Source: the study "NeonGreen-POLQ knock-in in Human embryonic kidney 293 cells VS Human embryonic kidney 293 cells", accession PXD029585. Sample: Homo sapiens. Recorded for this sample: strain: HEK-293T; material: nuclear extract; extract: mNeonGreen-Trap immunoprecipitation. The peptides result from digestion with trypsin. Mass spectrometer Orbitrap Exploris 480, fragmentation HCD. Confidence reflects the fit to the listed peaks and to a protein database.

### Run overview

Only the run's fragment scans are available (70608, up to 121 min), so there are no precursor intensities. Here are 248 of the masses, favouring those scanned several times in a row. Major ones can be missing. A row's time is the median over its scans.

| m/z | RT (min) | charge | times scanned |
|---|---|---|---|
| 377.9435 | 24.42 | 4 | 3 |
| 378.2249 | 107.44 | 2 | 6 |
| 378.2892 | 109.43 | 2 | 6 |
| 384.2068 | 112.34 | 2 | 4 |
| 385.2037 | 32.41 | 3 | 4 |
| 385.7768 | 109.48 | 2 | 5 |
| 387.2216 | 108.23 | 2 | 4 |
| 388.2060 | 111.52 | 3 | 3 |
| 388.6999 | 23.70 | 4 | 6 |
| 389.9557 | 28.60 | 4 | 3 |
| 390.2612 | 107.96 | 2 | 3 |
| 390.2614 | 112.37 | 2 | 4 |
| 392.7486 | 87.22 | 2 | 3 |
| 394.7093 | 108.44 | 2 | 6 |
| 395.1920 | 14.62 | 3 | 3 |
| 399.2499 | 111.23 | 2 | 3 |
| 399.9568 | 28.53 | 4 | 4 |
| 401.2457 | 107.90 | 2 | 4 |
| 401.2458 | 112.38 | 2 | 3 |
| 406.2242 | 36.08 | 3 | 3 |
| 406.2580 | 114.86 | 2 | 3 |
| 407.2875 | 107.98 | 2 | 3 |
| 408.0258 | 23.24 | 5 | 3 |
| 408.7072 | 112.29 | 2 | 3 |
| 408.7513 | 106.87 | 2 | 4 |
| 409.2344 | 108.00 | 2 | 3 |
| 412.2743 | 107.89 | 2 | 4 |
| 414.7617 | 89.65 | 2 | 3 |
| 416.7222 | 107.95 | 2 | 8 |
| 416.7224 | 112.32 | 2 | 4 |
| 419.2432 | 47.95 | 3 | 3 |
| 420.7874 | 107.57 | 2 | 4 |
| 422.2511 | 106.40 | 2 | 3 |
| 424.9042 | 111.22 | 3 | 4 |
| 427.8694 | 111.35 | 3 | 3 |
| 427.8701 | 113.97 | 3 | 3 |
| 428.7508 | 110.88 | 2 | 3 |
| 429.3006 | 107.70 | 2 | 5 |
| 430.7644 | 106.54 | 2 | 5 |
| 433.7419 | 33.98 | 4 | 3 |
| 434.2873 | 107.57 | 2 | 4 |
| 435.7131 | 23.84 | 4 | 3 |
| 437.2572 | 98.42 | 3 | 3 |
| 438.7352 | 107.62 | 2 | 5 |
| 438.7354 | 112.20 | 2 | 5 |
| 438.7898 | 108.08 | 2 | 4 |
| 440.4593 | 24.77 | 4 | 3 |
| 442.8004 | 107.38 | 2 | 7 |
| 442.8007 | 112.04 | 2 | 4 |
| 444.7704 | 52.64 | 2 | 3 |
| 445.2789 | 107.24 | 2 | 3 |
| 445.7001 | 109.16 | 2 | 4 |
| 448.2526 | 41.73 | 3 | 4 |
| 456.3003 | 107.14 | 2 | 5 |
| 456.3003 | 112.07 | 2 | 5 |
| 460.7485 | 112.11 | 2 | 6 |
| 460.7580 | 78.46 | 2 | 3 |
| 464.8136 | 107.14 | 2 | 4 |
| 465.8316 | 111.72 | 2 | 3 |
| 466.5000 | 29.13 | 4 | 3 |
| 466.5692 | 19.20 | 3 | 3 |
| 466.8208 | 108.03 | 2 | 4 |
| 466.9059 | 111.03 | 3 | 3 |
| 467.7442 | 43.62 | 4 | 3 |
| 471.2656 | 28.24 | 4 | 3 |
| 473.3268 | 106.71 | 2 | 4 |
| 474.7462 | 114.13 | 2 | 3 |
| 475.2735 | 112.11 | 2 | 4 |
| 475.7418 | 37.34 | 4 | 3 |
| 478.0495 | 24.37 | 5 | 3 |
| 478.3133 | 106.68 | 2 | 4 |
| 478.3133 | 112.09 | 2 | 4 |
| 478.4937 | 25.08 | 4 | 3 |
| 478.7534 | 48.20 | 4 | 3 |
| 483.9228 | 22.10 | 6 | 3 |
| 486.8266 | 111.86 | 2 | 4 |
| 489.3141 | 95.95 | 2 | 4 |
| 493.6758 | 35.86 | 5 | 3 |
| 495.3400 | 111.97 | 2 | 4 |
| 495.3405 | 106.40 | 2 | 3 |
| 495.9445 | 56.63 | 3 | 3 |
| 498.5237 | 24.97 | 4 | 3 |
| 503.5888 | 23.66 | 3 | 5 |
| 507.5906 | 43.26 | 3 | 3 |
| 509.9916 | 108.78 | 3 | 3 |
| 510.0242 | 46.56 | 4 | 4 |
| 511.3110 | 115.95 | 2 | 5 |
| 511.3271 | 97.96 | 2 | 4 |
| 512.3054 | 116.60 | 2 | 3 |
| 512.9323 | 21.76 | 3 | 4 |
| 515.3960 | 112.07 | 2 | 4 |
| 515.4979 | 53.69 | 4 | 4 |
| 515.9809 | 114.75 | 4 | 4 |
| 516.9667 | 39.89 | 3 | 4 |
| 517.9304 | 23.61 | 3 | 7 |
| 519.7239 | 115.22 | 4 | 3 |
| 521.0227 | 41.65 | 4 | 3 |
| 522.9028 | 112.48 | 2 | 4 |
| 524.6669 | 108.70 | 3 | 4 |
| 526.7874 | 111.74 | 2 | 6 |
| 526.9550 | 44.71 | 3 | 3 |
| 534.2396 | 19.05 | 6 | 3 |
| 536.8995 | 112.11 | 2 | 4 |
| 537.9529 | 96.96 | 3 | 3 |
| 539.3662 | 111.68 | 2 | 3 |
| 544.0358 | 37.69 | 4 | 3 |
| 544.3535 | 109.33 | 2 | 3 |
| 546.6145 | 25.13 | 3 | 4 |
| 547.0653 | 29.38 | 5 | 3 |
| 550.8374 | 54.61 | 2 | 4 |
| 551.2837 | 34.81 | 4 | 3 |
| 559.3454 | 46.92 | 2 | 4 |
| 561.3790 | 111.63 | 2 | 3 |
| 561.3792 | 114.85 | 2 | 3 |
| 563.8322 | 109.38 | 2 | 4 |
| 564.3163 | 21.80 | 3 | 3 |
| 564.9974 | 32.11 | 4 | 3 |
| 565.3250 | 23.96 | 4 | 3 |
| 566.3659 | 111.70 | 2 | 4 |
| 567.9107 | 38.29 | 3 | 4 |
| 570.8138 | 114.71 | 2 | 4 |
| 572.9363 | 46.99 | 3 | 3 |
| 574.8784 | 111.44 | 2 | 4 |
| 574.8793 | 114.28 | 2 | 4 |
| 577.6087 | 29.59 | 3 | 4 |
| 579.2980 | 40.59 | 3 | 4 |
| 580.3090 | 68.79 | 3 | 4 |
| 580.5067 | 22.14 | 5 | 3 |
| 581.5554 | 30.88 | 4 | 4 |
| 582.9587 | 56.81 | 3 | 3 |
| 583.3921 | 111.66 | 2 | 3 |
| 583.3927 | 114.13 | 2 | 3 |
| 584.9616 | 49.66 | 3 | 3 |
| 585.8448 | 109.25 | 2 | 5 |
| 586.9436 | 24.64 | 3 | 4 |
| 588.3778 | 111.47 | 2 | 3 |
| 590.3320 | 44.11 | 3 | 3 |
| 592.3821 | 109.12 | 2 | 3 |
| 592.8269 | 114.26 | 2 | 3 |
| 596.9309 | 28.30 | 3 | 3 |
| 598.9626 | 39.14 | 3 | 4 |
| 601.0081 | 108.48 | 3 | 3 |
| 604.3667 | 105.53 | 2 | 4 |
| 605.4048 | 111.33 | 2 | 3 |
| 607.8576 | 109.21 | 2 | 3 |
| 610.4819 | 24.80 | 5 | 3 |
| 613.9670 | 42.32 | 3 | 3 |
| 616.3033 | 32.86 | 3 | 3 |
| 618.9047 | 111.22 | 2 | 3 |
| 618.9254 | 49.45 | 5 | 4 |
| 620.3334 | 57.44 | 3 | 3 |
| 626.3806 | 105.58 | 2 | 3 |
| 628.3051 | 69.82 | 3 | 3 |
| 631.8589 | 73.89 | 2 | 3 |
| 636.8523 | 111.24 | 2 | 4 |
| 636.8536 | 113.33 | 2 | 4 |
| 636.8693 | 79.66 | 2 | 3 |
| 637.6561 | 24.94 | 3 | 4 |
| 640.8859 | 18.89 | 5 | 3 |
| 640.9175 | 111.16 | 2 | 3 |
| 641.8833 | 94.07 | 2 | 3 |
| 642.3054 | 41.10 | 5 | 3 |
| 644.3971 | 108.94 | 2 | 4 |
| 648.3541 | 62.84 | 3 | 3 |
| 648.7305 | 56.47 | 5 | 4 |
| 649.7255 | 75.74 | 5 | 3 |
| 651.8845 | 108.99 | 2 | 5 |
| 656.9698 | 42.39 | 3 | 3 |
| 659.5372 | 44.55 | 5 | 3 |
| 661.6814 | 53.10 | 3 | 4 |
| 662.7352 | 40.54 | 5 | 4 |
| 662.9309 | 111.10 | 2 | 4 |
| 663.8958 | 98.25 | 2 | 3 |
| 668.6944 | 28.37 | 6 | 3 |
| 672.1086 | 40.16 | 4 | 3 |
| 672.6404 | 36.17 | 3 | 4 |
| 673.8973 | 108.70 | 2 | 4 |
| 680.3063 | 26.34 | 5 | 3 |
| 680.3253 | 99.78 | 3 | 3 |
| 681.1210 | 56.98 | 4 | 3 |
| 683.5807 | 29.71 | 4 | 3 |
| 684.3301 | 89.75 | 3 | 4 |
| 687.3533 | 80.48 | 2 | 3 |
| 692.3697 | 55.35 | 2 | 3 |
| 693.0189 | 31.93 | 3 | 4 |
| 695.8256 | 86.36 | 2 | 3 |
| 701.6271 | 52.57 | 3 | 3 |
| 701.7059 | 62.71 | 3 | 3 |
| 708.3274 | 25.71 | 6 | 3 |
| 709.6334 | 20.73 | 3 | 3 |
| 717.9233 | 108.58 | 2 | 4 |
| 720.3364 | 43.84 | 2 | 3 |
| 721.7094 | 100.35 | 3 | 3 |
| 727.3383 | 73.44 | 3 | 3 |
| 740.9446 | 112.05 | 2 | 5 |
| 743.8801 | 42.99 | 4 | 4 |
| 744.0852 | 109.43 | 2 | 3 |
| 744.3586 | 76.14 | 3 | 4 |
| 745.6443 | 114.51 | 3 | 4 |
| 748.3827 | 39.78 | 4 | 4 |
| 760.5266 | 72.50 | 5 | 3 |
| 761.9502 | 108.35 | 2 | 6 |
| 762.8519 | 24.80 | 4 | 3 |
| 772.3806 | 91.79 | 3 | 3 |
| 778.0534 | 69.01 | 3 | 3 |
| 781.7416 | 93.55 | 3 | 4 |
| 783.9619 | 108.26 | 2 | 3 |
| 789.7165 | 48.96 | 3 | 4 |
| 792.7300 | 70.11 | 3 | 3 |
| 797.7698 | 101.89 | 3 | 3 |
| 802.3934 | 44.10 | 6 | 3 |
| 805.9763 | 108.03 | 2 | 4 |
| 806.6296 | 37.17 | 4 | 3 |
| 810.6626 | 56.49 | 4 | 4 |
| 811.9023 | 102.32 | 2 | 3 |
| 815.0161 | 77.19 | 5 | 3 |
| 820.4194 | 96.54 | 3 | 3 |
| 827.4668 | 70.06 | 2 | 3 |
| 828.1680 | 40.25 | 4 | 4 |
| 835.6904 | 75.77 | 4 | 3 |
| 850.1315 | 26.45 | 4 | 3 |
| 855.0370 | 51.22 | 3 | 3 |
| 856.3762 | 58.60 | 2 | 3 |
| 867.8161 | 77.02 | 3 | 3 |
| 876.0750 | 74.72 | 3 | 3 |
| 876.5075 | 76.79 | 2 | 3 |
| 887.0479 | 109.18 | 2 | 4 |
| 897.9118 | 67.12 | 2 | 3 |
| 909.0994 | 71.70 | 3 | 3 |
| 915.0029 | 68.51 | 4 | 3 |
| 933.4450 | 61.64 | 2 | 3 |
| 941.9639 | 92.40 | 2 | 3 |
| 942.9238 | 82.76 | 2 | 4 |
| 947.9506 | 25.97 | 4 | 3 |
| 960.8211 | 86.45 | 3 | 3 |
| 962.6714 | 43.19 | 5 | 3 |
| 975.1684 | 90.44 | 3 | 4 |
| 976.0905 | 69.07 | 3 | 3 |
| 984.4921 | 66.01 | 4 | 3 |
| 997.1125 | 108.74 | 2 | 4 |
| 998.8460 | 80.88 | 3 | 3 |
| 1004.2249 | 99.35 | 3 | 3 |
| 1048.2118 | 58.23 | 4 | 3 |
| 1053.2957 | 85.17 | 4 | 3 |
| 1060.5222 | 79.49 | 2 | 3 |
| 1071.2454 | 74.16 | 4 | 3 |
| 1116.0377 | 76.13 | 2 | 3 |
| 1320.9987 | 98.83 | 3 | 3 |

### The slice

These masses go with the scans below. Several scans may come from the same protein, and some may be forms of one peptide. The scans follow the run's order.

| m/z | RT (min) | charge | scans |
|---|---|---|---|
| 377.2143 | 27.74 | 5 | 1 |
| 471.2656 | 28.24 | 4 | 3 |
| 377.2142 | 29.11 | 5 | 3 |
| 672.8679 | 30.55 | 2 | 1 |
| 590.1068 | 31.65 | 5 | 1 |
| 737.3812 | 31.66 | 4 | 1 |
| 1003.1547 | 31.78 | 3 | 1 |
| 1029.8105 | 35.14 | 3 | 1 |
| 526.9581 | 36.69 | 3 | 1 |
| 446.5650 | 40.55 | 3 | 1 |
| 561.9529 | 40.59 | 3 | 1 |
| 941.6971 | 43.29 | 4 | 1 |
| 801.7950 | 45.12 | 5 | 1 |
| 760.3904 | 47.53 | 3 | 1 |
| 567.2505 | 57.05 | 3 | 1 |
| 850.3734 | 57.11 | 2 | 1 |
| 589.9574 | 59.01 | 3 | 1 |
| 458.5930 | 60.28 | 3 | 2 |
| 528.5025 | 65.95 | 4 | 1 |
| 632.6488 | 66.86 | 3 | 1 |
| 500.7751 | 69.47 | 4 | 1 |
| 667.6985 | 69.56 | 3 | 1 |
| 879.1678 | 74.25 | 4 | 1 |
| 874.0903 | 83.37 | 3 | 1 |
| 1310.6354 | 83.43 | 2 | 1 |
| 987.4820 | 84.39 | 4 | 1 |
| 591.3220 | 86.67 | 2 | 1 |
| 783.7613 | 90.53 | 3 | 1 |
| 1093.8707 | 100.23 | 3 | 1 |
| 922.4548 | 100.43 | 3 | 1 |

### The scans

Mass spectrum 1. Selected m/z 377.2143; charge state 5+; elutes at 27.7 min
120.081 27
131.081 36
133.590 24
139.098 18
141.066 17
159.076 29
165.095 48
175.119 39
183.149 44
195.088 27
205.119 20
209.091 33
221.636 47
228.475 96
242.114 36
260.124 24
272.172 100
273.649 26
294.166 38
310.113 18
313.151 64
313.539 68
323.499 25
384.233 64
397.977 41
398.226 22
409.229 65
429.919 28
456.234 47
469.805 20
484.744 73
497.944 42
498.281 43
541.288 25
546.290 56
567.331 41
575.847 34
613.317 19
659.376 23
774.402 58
Sequence: RHPGFHPDLLRRPGAR, probability 90%
Peaks accounted for: y8(3+) = 313.54, y10(3+) = 384.23, y13(3+) iso1 = 498.28, y13(3+) = 497.94, y10-NH3(2+) = 567.33, y1 = 175.12, b2 = 294.17, y10(2+) = 575.85, y11(3+) = 429.92, immonium F = 120.08, y8(2+) = 469.81

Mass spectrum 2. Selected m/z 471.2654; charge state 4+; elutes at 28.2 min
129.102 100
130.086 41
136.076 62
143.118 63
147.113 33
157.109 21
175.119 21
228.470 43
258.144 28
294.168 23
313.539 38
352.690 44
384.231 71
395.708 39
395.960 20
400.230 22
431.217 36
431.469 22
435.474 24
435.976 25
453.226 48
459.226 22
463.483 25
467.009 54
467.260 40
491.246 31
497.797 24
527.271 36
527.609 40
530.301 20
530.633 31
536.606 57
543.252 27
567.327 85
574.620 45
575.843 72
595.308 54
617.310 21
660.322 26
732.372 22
The same neutral mass as scan 1, at another charge. The peaks in common include scan 1's b2, y1, y8(3+), y10(2+) and y10(3+).
Sequence: RHPGFHPDLLRRPGAR, probability 90%
Peaks accounted for: y10-NH3(2+) = 567.33, y10(2+) = 575.84, y10(3+) = 384.23, precursor-NH3(4+) = 467.01, b5 = 595.31, precursor-NH3(4+) iso1 = 467.26, y8(3+) = 313.54, b4-NH3 = 431.22, y14(3+) iso1 = 530.63, b2 = 294.17, b6 = 732.37, y4 = 400.23, y1 = 175.12, y1-H2O = 157.11, y14(3+) = 530.30

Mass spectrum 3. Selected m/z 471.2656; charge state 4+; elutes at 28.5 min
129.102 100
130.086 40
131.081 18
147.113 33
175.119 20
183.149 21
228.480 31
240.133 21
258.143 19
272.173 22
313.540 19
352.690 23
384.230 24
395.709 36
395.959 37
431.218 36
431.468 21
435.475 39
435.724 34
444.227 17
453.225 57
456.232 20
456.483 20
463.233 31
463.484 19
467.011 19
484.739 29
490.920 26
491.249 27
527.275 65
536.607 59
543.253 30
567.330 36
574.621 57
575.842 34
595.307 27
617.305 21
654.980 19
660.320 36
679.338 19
The same precursor as scan 2 and at about the same time. Shared peaks include scan 2's b5, y1, y8(3+), y10(2+) and y10(3+).
Sequence: RHPGFHPDLLRRPGAR, probability 90%
Peaks accounted for: y10-NH3(2+) = 567.33, b4-NH3 = 431.22, y10(2+) = 575.84, b5 = 595.31, y10(3+) = 384.23, y1 = 175.12, precursor-NH3(4+) = 467.01, y8(3+) = 313.54

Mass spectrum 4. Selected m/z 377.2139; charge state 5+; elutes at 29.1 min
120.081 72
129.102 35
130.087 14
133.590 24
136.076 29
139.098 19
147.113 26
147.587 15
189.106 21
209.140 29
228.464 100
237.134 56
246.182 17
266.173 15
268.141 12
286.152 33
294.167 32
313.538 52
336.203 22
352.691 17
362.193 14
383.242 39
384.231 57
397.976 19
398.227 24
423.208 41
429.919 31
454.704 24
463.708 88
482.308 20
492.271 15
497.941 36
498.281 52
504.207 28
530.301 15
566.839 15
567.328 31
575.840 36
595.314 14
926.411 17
Same neutral mass as scan 3, in a different charge state. The peaks in common include scan 3's b5, y8(3+), y10(2+) and y10(3+).
Sequence: RHPGFHPDLLRRPGAR, probability 90%
Peaks accounted for: immonium F = 120.08, y10(3+) = 384.23, y8(3+) = 313.54, y10(2+) = 575.84, y13(3+) = 497.94, y3-NH3 = 286.15, b2 = 294.17, y11(3+) = 429.92, y10-NH3(2+) = 567.33, b2(2+) = 147.59, a2 = 266.17, y10-H2O(2+) = 566.84, y14(3+) = 530.30, b5 = 595.31

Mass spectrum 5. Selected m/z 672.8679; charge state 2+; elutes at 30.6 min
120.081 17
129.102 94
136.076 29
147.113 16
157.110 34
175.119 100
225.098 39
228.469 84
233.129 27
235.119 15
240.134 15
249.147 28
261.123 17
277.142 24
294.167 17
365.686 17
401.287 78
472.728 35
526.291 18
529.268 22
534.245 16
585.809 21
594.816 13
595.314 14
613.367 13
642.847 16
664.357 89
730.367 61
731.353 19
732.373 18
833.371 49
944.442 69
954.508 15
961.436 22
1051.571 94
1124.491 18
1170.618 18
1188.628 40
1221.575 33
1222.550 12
Against scan 2, this peptide measures about 537.31 Da lighter. Recurring here: scan 2's b2, b5, b6 and y1.
Sequence: RHPGFHPDLLR, probability 99%
Peaks accounted for: y1 = 175.12, y9 = 1051.57, precursor-NH3(2+) = 664.36, y3 = 401.29, b8 = 944.44, y10 = 1188.63, b8(2+) = 472.73, y1-H2O = 157.11, b2-NH3 = 277.14, b9(2+) = 529.27, b10(2+) = 585.81, b10 = 1170.62, b6 = 732.37, y9(2+) = 526.29, b2 = 294.17, immonium F = 120.08, int(HP) = 235.12, y8 = 954.51, b5 = 595.31, y5 = 613.37, y10(2+) = 594.82

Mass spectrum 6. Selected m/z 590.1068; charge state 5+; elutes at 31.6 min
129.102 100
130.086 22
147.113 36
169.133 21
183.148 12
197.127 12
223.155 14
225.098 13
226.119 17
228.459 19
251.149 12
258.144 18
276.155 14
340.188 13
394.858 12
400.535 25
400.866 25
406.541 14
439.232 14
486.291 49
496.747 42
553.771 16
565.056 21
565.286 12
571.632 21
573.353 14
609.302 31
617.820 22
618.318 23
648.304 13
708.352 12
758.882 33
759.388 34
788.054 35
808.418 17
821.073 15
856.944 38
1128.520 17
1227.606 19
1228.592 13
Sequence: HIRLENNDNKPVTNSRDTQEVPLEK, probability 99%
Peaks accounted for: y1-H2O = 129.10, y4 = 486.29, b8(2+) = 496.75, y15(2+) = 856.94, y1 = 147.11, b20(3+) = 788.05, y13(2+) iso1 = 759.39, y13(2+) = 758.88, b10-NH3(2+) = 609.30, b10(2+) iso1 = 618.32, y1-NH3 = 130.09, b10(2+) = 617.82, int(PV-CO) = 169.13, y15(3+) = 571.63, y2-H2O = 258.14, y14(2+) = 808.42, b9(2+) = 553.77, b21(3+) = 821.07, a2 = 223.16, b7(2+) = 439.23, y2 = 276.16, int(PLE) = 340.19, int(PV) = 197.13, y12(2+) = 708.35, b2 = 251.15

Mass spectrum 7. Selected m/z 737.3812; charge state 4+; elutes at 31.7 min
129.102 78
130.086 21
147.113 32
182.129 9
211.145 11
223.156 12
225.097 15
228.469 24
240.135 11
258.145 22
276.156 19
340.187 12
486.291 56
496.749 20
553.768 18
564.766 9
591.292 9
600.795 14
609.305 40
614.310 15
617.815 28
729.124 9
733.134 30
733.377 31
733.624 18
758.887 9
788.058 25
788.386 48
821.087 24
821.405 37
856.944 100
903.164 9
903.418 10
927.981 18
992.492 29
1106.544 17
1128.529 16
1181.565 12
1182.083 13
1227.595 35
Same neutral mass as scan 6, at another charge and at about the same time. Shared peaks include that scan's b10(2+), b20(3+), b21(3+), y1, y2, y4, y13(2+) and y15(2+).
Sequence: HIRLENNDNKPVTNSRDTQEVPLEK, probability 90%
Peaks accounted for: y15(2+) = 856.94, y1-H2O = 129.10, y4 = 486.29, b20(3+) iso1 = 788.39, b10-NH3(2+) = 609.31, y1 = 147.11, precursor-NH3(4+) = 733.13, b8 = 992.49, b10(2+) = 617.82, b20(3+) = 788.06, b21(3+) = 821.09, y2-H2O = 258.15, y1-NH3 = 130.09, b8(2+) = 496.75, y2 = 276.16, b9(2+) = 553.77, b9 = 1106.54, a2 = 223.16, b20(2+) = 1181.57, int(PLE) = 340.19, int(PL) = 211.15, y13(2+) = 758.89

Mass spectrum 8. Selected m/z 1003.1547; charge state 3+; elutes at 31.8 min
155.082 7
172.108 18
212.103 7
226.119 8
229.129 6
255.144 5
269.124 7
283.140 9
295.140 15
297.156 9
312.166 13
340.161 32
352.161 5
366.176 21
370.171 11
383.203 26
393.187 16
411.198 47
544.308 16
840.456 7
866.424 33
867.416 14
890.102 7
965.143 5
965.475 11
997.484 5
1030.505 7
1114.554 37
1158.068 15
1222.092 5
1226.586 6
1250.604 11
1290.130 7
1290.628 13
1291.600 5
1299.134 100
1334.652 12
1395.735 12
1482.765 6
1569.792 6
Sequence: GGPGAAPGGASPASSSSAASSPSSGRAPGAAPSAAAK, probability 90%
Peaks accounted for: y31(2+) = 1299.13, b6 = 411.20, y26(2+) = 1114.55, b5 = 340.16, a6 = 383.20, b6-H2O = 393.19, y6 = 544.31, y27(2+) = 1158.07, a5 = 312.17, y31-NH3(2+) = 1290.63, y32(2+) = 1334.65, y16 = 1395.74, int(PGGAS) = 370.17, y30(2+) = 1250.60, y35(3+) iso1 = 965.48, int(PGAA) = 297.16, int(GPGA) = 283.14, int(PGA) = 226.12, b3 = 212.10, y24(2+) = 1030.51, b4 = 269.12, y31-H2O(2+) = 1290.13, y10 = 840.46, int(GP) = 155.08, y18 = 1569.79, y17 = 1482.77, y29(2+) = 1222.09, y35(3+) = 965.14, precursor-NH3(3+) = 997.48

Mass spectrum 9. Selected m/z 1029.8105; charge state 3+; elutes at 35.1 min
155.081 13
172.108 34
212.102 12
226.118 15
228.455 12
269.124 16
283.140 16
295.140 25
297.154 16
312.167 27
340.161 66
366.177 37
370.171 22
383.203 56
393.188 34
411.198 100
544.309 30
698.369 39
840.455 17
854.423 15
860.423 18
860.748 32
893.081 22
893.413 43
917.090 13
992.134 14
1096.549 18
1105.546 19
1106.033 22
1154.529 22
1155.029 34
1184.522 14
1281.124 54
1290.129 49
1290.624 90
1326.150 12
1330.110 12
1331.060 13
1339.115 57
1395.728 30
Sequence: GGPGAAPGGASPASSSSAASS[+79.9663]PSSGRAPGAAPSAAAK, probability 25%; alternatively GGPGAAPGGASPASSSSAAS[+79.9663]SPSSGRAPGAAPSAAAK, probability 5%; alternatively GGPGAAPGGASPASSSS[+79.9663]AASSPSSGRAPGAAPSAAAK, probability 5%; alternatively GGPGAAPGGASPAS[+79.9663]SSSAASSPSSGRAPGAAPSAAAK, probability 5%
Peaks accounted for (best match): b6 = 411.20, y31-H3PO4(2+) iso1 = 1290.62, b5 = 340.16, y31(2+) = 1339.12, a6 = 383.20, y31-H3PO4(2+) = 1290.13, y16(2+) = 698.37, b6-H2O = 393.19, y26(2+) iso1 = 1155.03, y16 = 1395.73, y6 = 544.31, a5 = 312.17, int(PGGAS) = 370.17, y26(2+) = 1154.53, y26-H3PO4(2+) = 1105.55, y10 = 840.46, int(GPGA) = 283.14, b4 = 269.12, int(PGAA) = 297.15, int(PGA) = 226.12, int(GP) = 155.08, y31-H2O(2+) = 1330.11, b3 = 212.10

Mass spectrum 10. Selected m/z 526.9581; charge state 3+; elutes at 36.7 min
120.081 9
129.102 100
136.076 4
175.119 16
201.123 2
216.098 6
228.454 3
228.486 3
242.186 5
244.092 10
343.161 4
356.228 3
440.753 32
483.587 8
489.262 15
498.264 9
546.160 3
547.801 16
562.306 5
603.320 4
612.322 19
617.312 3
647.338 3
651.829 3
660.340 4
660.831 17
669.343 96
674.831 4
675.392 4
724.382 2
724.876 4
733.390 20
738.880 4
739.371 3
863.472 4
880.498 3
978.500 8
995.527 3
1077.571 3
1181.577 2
Sequence: IKNEVDSTLTFRR, probability 99%
Peaks accounted for: y11(2+) = 669.34, y7(2+) = 440.75, y12(2+) = 733.39, y10(2+) = 612.32, y11-NH3(2+) = 660.83, y1 = 175.12, y9(2+) = 547.80, y8-H2O(2+) = 489.26, int(NE) = 244.09, immonium F = 120.08, y8(2+) = 498.26, y8-NH3 = 978.50, int(NE-CO) = 216.10, b2 = 242.19, y4-NH3 = 562.31, y10-H2O(2+) = 603.32, y11-H2O(2+) = 660.34, y12-NH3(2+) = 724.88, y7-NH3 = 863.47, y5-NH3 = 675.39, int(NEV) = 343.16, y9-NH3 = 1077.57, y8 = 995.53, y7 = 880.50, b3 = 356.23, y12-H2O(2+) = 724.38

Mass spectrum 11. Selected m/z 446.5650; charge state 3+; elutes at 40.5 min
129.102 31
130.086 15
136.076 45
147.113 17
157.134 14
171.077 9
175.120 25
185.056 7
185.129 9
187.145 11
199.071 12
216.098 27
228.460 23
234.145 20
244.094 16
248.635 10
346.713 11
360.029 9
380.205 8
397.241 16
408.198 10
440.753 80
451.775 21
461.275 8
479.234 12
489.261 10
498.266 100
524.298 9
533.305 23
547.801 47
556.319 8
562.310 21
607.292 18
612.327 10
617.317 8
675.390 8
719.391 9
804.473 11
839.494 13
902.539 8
Against scan 10, this peptide measures about 241.18 Da lighter. The peaks in common include that scan's y1, y7(2+), y8(2+), y9(2+) and y10(2+).
Sequence: NEVDSTLTFRR, probability 99%
Peaks accounted for: y8(2+) = 498.27, y7(2+) = 440.75, y9(2+) = 547.80, a2 = 216.10, y1 = 175.12, y4-NH3 = 562.31, y6(2+) = 397.24, b2 = 244.09, y5(2+) = 346.71, y8-H2O(2+) = 489.26, y10(2+) = 612.33, y5-NH3 = 675.39
Another precursor seems to contribute: GGGHVAQIYAIRQSISK (4+, m/z 447.00): y1 = 147.11, y2 = 234.15, b5 = 408.20, b6 = 479.23, b7 = 607.29, y8 = 902.54

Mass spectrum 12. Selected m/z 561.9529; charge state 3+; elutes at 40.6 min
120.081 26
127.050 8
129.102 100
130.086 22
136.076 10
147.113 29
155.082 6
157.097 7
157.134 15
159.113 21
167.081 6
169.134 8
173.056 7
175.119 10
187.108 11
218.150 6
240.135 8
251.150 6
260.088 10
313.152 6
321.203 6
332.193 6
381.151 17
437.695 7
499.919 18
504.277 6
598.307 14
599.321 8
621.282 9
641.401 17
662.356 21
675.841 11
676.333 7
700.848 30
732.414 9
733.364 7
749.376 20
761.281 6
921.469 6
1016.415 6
Sequence: VSPPEDEEVKNLAEK, probability 60%
Peaks accounted for: y1-H2O = 129.10, y12(2+) = 700.85, y1 = 147.11, y1-NH3 = 130.09, a2 = 159.11, y13(2+) = 749.38, y13(3+) = 499.92, b2 = 187.11

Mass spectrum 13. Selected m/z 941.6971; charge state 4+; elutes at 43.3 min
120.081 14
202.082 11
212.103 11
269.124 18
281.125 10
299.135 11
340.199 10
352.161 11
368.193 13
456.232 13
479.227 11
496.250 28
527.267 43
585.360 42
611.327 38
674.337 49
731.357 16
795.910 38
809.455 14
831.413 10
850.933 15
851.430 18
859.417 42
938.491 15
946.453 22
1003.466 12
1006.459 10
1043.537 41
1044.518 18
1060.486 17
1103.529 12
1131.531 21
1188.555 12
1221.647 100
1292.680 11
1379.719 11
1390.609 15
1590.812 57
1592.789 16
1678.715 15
Sequence: NRNAAFGQSGGAGSDSNSPGNVQPNSAPSVESHPVLEK, probability 99%
Peaks accounted for: y11 = 1221.65, y15 = 1590.81, b6 = 674.34, b5 = 527.27, b8 = 859.42, y5 = 585.36, y20(2+) = 1043.54, y15(2+) = 795.91, y11(2+) = 611.33, int(PGNVQ) = 496.25, b9 = 946.45, b12 = 1131.53, int(PGN) = 269.12, y16-NH3(2+) = 851.43, b11 = 1060.49, b7 = 731.36, y8 = 938.49, y16-H2O(2+) = 850.93, b15 = 1390.61, b18 = 1678.72, y7 = 809.46, immonium F = 120.08, b4 = 456.23, int(PGNV) = 368.19, b10 = 1003.47, y34(3+) = 1103.53, b13 = 1188.56, int(SN) = 202.08, int(PN) = 212.10, int(NSP) = 299.14, y12 = 1292.68, y13 = 1379.72, int(NSP-H2O) = 281.13

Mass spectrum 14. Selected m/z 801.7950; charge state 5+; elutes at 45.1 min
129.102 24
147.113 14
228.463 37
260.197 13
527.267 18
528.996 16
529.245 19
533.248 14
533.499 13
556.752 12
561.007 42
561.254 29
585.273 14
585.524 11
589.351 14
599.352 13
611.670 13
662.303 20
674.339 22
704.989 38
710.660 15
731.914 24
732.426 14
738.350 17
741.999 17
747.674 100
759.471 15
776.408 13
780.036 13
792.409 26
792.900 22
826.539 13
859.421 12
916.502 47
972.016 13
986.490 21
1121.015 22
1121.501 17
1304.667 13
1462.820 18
Against scan 13, this peptide measures about 241.18 Da heavier. Shared peaks include that scan's b5, b6 and b8. Moved by the same mass, divided by the ion's charge: scan 13's y5 to 826.54 (y7 here), y11 to 1462.82 (y13 here), y11(2+) to 731.91 (y13(2+) here), y15(2+) to 916.50 (y17(2+) here).
Sequence: NRNAAFGQSGGAGSDSNSPGNVQPNSAPSVESHPVLEKLK, probability 60%
Peaks accounted for: y17(2+) = 916.50, y1-H2O = 129.10, y13(2+) = 731.91, b6 = 674.34, y13 = 1462.82, b5 = 527.27, y1 = 147.11, y7 = 826.54, y22(3+) = 776.41, y2 = 260.20, y18-NH3(2+) = 972.02, b8 = 859.42

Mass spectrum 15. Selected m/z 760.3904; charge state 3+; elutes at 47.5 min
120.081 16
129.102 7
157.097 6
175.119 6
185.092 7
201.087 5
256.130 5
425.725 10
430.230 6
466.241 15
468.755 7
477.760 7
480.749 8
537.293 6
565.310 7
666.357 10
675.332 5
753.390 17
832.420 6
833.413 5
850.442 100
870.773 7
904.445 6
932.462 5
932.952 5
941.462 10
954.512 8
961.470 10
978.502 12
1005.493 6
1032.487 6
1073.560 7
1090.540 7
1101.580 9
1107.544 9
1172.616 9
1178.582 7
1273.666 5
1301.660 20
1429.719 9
Sequence: VGLQANRNTFAEQPSTVGYAR, probability 99%
Peaks accounted for: y8 = 850.44, b12 = 1301.66, y7 = 753.39, immonium F = 120.08, y4 = 466.24, y9 = 978.50, y8(2+) = 425.73, y9-NH3 = 961.47, y6 = 666.36, y17(2+) = 941.46, b11 = 1172.62, y10 = 1107.54, b13 = 1429.72, b10 = 1101.58, y9-H2O(2+) = 480.75, b9 = 954.51, y20(2+) = 1090.54, a2 = 129.10, y5 = 565.31, y11 = 1178.58, int(PS) = 185.09, b9(2+) = 477.76, b9-H2O(2+) = 468.76, y18(2+) = 1005.49, y1 = 175.12, b2 = 157.10, y8-NH3 = 833.41, y17-H2O(2+) = 932.46, int(AE) = 201.09, a12 = 1273.67, y17-NH3(2+) = 932.95

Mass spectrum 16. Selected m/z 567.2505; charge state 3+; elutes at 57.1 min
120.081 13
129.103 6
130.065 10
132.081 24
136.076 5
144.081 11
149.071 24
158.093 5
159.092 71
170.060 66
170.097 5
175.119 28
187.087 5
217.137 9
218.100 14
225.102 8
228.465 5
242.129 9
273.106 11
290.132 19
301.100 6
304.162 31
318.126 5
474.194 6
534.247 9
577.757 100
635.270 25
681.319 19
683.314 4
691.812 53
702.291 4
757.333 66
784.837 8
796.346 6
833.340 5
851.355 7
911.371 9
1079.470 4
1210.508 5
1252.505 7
Sequence: WMIDSRDDFTEER, probability 99%
Peaks accounted for: y9(2+) = 577.76, immonium W = 159.09, y12(2+) = 757.33, y11(2+) = 691.81, y2 = 304.16, y1 = 175.12, y10(2+) = 635.27, a2 = 290.13, y5 = 681.32, immonium F = 120.08, y4 = 534.25, y7 = 911.37, y10-NH3 = 1252.51, y6 = 796.35, int(DSRD) = 474.19, b2 = 318.13, y1-NH3 = 158.09

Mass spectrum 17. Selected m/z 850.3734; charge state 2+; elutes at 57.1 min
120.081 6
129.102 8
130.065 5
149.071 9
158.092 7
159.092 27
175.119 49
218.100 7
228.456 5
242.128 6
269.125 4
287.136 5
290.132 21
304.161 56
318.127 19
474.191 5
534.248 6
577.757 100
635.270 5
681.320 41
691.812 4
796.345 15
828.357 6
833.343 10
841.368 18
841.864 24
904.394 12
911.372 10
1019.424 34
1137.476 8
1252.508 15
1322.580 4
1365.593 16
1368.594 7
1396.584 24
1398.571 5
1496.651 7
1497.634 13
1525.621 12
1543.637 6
The same neutral mass as scan 16, at another charge and at about the same time. Shared peaks include scan 16's y2, y4, y5, y6, y7, y9(2+), y10(2+) and y11(2+).
Sequence: WMIDSRDDFTEER, probability 99%
Peaks accounted for: y9(2+) = 577.76, y2 = 304.16, y1 = 175.12, y5 = 681.32, b8 = 1019.42, immonium W = 159.09, precursor-NH3(2+) = 841.86, b11 = 1396.58, a2 = 290.13, b2 = 318.13, precursor-H2O(2+) = 841.37, y11-NH3 = 1365.59, y6 = 796.35, y10-NH3 = 1252.51, a12 = 1497.63, b12 = 1525.62, b7 = 904.39, y7 = 911.37, y9-NH3 = 1137.48, a11 = 1368.59, y1-NH3 = 158.09, immonium F = 120.08, y4 = 534.25, y10(2+) = 635.27, int(DSRD) = 474.19, y2-NH3 = 287.14, y11(2+) = 691.81

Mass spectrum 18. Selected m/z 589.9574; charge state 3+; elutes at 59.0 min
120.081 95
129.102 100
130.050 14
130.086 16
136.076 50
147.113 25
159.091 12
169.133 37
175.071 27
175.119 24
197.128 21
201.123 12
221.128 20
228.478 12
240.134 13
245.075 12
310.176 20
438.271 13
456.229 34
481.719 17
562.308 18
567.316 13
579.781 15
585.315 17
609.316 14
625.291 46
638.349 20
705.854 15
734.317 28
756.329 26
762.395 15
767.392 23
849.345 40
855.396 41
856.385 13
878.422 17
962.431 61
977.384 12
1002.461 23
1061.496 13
Sequence: EDIERMVQEAEKYK, probability 99%
Peaks accounted for: y1-H2O = 129.10, immonium Y = 136.08, b5-H2O = 625.29, b7-H2O = 855.40, b6-H2O = 756.33, y1 = 147.11, y6 = 767.39, y5 = 638.35, y2 = 310.18, y7-NH3 = 878.42, y1-NH3 = 130.09, y12(2+) = 762.40, y11(2+) = 705.85, y4 = 567.32, b7-NH3 = 856.39, y3 = 438.27, b2 = 245.08

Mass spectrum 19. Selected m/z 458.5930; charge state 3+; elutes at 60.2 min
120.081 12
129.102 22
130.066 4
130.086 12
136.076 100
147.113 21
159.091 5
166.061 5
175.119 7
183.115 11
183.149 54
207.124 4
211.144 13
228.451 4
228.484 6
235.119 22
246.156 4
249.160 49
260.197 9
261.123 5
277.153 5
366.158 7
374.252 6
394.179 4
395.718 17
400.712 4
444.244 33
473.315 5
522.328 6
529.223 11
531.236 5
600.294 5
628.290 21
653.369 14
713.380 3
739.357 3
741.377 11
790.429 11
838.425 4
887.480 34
Sequence: IYPLPHMYVIK, probability 99%
Peaks accounted for: immonium Y = 136.08, int(PL-CO) = 183.15, a2 = 249.16, y7 = 887.48, y7(2+) = 444.24, y1-H2O = 129.10, int(PH) = 235.12, int(PHMYV) = 628.29, y1 = 147.11, y6(2+) = 395.72, y5 = 653.37, int(PL) = 211.14, y1-NH3 = 130.09, int(PHMYVI) = 741.38, y6 = 790.43, int(PHMY) = 529.22, y2 = 260.20, int(PHM) = 366.16, y4 = 522.33, int(HMYV) = 531.24, b2 = 277.15, int(YP) = 261.12, int(PH-CO) = 207.12, int(MYV) = 394.18, int(PLPHMY) = 739.36

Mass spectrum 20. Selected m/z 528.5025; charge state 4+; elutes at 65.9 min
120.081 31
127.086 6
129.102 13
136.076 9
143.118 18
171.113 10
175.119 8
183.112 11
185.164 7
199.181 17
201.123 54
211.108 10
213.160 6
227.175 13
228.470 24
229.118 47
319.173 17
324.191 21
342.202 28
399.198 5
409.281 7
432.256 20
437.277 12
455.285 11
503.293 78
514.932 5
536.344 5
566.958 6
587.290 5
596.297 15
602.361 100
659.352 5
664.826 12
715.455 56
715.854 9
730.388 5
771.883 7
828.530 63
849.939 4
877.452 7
Sequence: VAMEDYKDNPAFAFLHDK, probability 90%
Peaks accounted for: immonium F = 120.08, a2 = 143.12, y1-H2O = 129.10, b2 = 171.11, immonium Y = 136.08, y7 = 877.45, y6 = 730.39, y5 = 659.35, y3 = 399.20
Another precursor seems to contribute: EVLLVALGSR (2+, m/z 528.82): y1 = 175.12, b2 = 229.12, y3 = 319.17, b3 = 342.20, y4 = 432.26, b4 = 455.29, y5 = 503.29, y6 = 602.36, y8 = 828.53

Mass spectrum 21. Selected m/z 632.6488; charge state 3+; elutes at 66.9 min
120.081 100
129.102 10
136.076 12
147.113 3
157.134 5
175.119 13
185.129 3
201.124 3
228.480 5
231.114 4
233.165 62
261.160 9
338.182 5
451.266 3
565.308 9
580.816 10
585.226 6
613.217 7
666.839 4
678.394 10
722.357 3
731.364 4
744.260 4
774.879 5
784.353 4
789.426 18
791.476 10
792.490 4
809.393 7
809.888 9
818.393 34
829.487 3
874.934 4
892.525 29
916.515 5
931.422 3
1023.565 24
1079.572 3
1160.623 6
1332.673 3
Sequence: FISSEGDHMTLLNIYR, probability 99%
Peaks accounted for: immonium F = 120.08, a2 = 233.17, y14(2+) = 818.39, y7 = 892.53, y8 = 1023.57, y1 = 175.12, immonium Y = 136.08, y9(2+) = 580.82, y6 = 791.48, y5 = 678.39, y14-H2O(2+) iso1 = 809.89, b2 = 261.16, y4 = 565.31, y14-H2O(2+) = 809.39, y9 = 1160.62, y13(2+) = 774.88, y2 = 338.18, y11(2+) = 666.84, y12(2+) = 731.36, y15(2+) = 874.93, y12-H2O(2+) = 722.36, y3 = 451.27, y11 = 1332.67, int(IS) = 201.12

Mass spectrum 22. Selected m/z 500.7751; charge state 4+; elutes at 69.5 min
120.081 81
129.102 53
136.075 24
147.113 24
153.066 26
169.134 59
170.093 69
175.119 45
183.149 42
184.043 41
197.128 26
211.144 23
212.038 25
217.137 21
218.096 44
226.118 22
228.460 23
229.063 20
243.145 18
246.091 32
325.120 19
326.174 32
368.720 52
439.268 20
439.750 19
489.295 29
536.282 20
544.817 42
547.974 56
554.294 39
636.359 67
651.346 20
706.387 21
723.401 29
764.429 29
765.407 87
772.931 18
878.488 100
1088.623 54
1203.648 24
Sequence: NMIPVNKDPILEFWRK, probability 99%
Peaks accounted for: y6 = 878.49, y5 = 765.41, immonium F = 120.08, y4 = 636.36, int(PV-CO) = 169.13, y13(3+) = 547.97, y8 = 1088.62, y1-H2O = 129.10, a2 = 218.10, int(IP-CO) = 183.15, y8(2+) = 544.82, int(PVNKD) = 554.29, b2 = 246.09, y11(2+) = 723.40, y3 = 489.30, y12-NH3(2+) = 764.43, int(PV) = 197.13, y9 = 1203.65, y1 = 147.11, int(IP) = 211.14, int(PVNKDP) = 651.35, int(PVNK) = 439.27, b2-NH3 = 229.06, y6(2+) = 439.75, int(NK) = 243.15, y12(2+) = 772.93

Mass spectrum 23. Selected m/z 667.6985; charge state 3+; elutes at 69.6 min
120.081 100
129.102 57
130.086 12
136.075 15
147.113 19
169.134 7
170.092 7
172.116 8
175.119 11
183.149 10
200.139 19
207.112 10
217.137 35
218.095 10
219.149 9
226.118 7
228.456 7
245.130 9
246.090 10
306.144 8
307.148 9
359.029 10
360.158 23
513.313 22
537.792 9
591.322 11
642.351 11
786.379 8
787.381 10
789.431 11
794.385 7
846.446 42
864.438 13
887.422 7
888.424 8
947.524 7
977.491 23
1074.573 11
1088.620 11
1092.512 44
Sequence: NMIPVNKDPILEFWRK at M+1, probability 40%
Peaks accounted for: immonium F = 120.08, y1-H2O = 129.10, y1 = 147.11, y1-NH3 = 130.09, y8 = 1088.62, b2 = 246.09, a2 = 218.10

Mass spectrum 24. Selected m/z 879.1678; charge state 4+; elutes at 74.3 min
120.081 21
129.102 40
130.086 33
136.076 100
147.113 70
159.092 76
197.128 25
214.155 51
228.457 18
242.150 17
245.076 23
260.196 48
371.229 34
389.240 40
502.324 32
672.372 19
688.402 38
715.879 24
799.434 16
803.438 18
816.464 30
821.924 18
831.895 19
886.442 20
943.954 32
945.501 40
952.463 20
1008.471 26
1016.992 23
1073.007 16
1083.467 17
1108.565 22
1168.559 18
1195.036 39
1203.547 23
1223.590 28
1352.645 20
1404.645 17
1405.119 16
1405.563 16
Sequence: QLPVAHRPSVFQSPDEDEEEDYEQWLEIK, probability 90%
Peaks accounted for: immonium Y = 136.08, immonium W = 159.09, y1 = 147.11, a2 = 214.16, y2 = 260.20, y1-H2O = 129.10, y3 = 389.24, y7 = 945.50, b21-NH3(2+) = 1195.04, y5 = 688.40, y3-H2O = 371.23, y1-NH3 = 130.09, b17-NH3(2+) = 943.95, y4 = 502.32, y6 = 816.46, y9 = 1223.59, b18-NH3(2+) = 1008.47, int(PV) = 197.13, b13-NH3(2+) = 715.88, b21(2+) = 1203.55, int(DE) = 245.08, b18(2+) = 1016.99, y8 = 1108.57, immonium F = 120.08, y10 = 1352.65, b16-NH3(2+) = 886.44, b17(2+) = 952.46, b12-NH3(2+) = 672.37, b15-NH3(2+) = 821.92, b2 = 242.15, b19-NH3(2+) = 1073.01, b24-NH3(2+) = 1405.12, y6-NH3 = 799.43

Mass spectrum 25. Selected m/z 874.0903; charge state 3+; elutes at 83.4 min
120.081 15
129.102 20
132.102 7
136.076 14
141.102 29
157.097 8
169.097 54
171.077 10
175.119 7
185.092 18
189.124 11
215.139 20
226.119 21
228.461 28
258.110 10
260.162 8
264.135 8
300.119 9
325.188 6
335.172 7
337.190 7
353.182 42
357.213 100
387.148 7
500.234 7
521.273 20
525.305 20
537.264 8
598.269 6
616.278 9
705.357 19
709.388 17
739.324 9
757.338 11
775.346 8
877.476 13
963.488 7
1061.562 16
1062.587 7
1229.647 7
Sequence: STSPSDSLPCSLAGSPAPSPAPSPAPAGL at M+1, probability 90%
Peaks accounted for: y4 = 357.21, int(SPAP) = 353.18, int(PAG) = 226.12, int(PAPSPA) = 521.27, y6 = 525.31, y8 = 709.39, y12 = 1061.56, y10 = 877.48, b8-H2O = 757.34, y2 = 189.12, b2-H2O = 171.08, b3-H2O = 258.11, int(PSD) = 300.12, y3 = 260.16, b8 = 775.35, int(PSPAPS) = 537.26, int(PAPA) = 337.19, int(SPSD) = 387.15, y14 = 1229.65, int(PSDSL) = 500.23, y1 = 132.10

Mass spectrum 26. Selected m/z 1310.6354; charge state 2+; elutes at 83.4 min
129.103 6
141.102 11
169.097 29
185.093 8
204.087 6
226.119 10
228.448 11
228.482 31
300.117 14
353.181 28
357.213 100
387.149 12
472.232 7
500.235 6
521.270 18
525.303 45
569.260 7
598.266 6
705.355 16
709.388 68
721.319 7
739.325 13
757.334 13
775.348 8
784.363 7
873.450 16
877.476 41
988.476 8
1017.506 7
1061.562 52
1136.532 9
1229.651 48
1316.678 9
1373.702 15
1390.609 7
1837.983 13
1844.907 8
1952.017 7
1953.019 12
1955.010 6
Sequence: STSPSDSLPCSLAGSPAPSPAPSPAPAGL at M+1, probability 90%
Peaks accounted for: y4 = 357.21, y8 = 709.39, y12 = 1061.56, y14 = 1229.65, y6 = 525.30, y10 = 877.48, int(PA) = 169.10, int(SPAP) = 353.18, int(PAPSPA) = 521.27, y16 = 1373.70, int(PSD) = 300.12, b8-H2O = 757.33, int(SPSD) = 387.15, int(PA-CO) = 141.10, int(PAG) = 226.12, y15 = 1316.68, b8 = 775.35, y21 = 1844.91, int(SP) = 185.09, b15 = 1390.61, int(PSDSL) = 500.24

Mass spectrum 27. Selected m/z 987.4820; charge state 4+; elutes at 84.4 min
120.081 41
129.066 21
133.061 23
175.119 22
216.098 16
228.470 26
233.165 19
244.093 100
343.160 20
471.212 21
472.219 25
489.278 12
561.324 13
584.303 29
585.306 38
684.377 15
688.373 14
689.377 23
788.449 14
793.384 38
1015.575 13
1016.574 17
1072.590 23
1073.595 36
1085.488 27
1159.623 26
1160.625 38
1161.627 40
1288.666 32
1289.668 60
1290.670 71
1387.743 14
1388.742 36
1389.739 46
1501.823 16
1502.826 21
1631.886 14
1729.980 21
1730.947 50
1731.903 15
Sequence: FIADGGPEVETIALQNNRENQAFSFLYEPNSQGYK, probability 60%
Peaks accounted for: immonium F = 120.08, y7 = 793.38, y9 = 1085.49, a2 = 233.17

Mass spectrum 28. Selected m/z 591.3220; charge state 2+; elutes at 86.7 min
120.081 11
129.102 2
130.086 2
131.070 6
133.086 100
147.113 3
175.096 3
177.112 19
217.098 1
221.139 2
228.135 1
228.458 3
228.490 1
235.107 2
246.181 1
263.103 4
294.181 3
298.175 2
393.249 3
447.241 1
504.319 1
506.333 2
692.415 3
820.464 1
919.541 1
Sequence: FDVQWIFVK, probability 99%
Peaks accounted for: immonium F = 120.08, b2 = 263.10, y1 = 147.11, y5 = 692.42, y3 = 393.25, a2 = 235.11, y1-NH3 = 130.09, y1-H2O = 129.10, y4 = 506.33, y2 = 246.18, y7 = 919.54

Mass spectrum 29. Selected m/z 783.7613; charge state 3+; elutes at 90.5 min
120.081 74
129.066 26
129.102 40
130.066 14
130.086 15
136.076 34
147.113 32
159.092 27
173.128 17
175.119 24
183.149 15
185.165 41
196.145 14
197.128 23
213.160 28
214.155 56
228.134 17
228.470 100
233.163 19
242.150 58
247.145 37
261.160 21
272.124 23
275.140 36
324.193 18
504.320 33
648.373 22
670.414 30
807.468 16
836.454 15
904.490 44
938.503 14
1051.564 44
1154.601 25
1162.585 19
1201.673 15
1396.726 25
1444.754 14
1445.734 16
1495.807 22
Sequence: QIVAGGSAGLVEICLMHPLDVVK, probability 90%
Peaks accounted for: b2 = 242.15, a2 = 214.16, y1-H2O = 129.10, y1 = 147.11, y6 = 670.41, y12 = 1396.73, y10 = 1154.60, y13 = 1495.81, b3-NH3 = 324.19, y3(2+) = 173.13, int(VAG) = 228.13, y7 = 807.47, y1-NH3 = 130.09, b10-H2O = 836.45, y8 = 938.50

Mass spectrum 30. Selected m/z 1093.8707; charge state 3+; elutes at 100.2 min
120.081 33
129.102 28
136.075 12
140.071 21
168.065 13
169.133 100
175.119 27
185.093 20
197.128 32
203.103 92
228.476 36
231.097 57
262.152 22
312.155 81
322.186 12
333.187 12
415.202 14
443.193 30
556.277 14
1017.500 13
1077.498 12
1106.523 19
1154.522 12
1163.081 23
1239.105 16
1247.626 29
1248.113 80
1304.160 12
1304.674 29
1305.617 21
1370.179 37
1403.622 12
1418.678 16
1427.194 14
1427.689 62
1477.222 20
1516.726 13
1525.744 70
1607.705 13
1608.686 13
Sequence: no reliable match

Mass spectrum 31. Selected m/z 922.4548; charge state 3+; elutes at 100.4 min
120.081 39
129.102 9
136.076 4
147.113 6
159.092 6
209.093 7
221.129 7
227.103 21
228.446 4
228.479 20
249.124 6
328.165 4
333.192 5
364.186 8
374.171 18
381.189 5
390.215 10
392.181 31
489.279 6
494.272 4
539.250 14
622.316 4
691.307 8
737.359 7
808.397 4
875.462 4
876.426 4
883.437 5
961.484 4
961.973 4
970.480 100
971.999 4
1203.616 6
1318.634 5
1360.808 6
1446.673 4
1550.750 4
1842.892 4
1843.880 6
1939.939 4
Sequence: [+42.0106]-TTFFTSVPPWIQDAKQEEEVGWK, probability 99%
Peaks accounted for: y16(2+) = 970.48, immonium F = 120.08, b3 = 392.18, b2-H2O = 227.10, b3-H2O = 374.17, b4 = 539.25, y3 = 390.22, y1-H2O = 129.10, a3 = 364.19, int(TF-CO) = 221.13, int(PPWIQD) = 737.36, int(TF) = 249.12, y4 = 489.28, y15 iso1 = 1843.88, y1 = 147.11, immonium W = 159.09, y10 = 1203.62, y11 = 1318.63, int(PPW) = 381.19, y2 = 333.19, y16-NH3(2+) = 961.97, y16-H2O(2+) = 961.48, y15 = 1842.89, y7 = 876.43, b7-H2O = 808.40, int(PPWI) = 494.27, y16 = 1939.94, y12 = 1446.67

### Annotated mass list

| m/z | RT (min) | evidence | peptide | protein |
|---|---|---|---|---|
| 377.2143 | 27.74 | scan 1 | RHPGFHPDLLRRPGAR | KLF16 |
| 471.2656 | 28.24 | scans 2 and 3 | RHPGFHPDLLRRPGAR | KLF16 |
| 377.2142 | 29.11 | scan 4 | RHPGFHPDLLRRPGAR | KLF16 |
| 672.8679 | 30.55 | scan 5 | RHPGFHPDLLR | KLF16 |
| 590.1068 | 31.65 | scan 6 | HIRLENNDNKPVTNSRDTQEVPLEK | YTHDF1 (or a close relative) |
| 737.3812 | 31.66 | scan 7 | HIRLENNDNKPVTNSRDTQEVPLEK | YTHDF1 (or a close relative) |
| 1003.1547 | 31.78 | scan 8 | GGPGAAPGGASPASSSSAASSPSSGRAPGAAPSAAAK | KLF16 |
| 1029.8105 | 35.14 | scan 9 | GGPGAAPGGASPASSSSAASS[+79.9663]PSSGRAPGAAPSAAAK (only a guess) | KLF16, if the peptide is right |
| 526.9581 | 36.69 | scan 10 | IKNEVDSTLTFRR | SDHB |
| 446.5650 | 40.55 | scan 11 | NEVDSTLTFRR | SDHB |
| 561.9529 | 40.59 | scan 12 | VSPPEDEEVKNLAEK (uncertain) | SUGP1, if the peptide is right |
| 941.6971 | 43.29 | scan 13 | NRNAAFGQSGGAGSDSNSPGNVQPNSAPSVESHPVLEK | YTHDF1 |
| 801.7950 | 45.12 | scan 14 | NRNAAFGQSGGAGSDSNSPGNVQPNSAPSVESHPVLEKLK (uncertain) | YTHDF1, if the peptide is right |
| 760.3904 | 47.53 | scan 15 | VGLQANRNTFAEQPSTVGYAR | SLC25A21 |
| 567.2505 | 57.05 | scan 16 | WMIDSRDDFTEER | SDHB |
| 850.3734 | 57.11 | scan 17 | WMIDSRDDFTEER | SDHB |
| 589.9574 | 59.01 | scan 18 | EDIERMVQEAEKYK | HSPA8 |
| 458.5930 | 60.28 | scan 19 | IYPLPHMYVIK | SDHB |
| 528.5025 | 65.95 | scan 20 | VAMEDYKDNPAFAFLHDK | SUGP1 |
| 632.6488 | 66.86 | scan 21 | FISSEGDHMTLLNIYR | DHX33 |
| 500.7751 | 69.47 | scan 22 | NMIPVNKDPILEFWRK | SLC25A21 |
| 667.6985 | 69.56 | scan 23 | NMIPVNKDPILEFWRK at M+1 (only a guess) | SLC25A21, if the peptide is right |
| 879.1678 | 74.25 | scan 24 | QLPVAHRPSVFQSPDEDEEEDYEQWLEIK | SUGP1 |
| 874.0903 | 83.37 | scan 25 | STSPSDSLPCSLAGSPAPSPAPSPAPAGL at M+1 | KLF16 |
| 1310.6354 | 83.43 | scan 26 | STSPSDSLPCSLAGSPAPSPAPSPAPAGL at M+1 | KLF16 |
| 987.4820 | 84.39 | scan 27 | FIADGGPEVETIALQNNRENQAFSFLYEPNSQGYK (uncertain) | SUGP1, if the peptide is right |
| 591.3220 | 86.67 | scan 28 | FDVQWIFVK | YTHDF1 |
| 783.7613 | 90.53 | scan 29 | QIVAGGSAGLVEICLMHPLDVVK | SLC25A21 |
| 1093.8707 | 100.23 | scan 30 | unknown | - |
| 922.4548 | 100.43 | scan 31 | [+42.0106]-TTFFTSVPPWIQDAKQEEEVGWK | PLAGL2 |

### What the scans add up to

- Scans 1, 2, 3, 4, 5, 8, 25 and 26: 4 peptides of Krueppel-like factor 16 (KLF16, Q9BXK1). These scans cover residues 89-125 and 208-252 of its 252 residues. Scan 9 may belong here too.
- Scans 6, 7, 13 and 28: 3 peptides of YTH domain-containing family protein 1 (YTHDF1, Q9BYJ9). These scans cover residues 333-370, 474-482 and 491-515 of its 559 residues. 1 of the peptides could also come from a close relative. Scan 14 may belong here too.
- Scans 10, 11, 16, 17 and 19: 4 peptides of Succinate dehydrogenase [ubiquinone] iron-sulfur subunit, mitochondrial (SDHB, P21912). These scans cover residues 79-91, 127-137 and 218-230 of its 280 residues.
- Scans 15, 22 and 29: 3 peptides of Mitochondrial 2-oxodicarboxylate carrier (SLC25A21, Q9BQT8). These scans cover residues 16-38, 135-155 and 195-210 of its 299 residues. Scan 23 may belong here too.
- Scans 20 and 24: 2 peptides of SURP and G-patch domain-containing protein 1 (SUGP1, Q8IWZ8). These scans cover residues 151-179 and 209-226 of its 645 residues. Scans 12 and 27 may belong here too.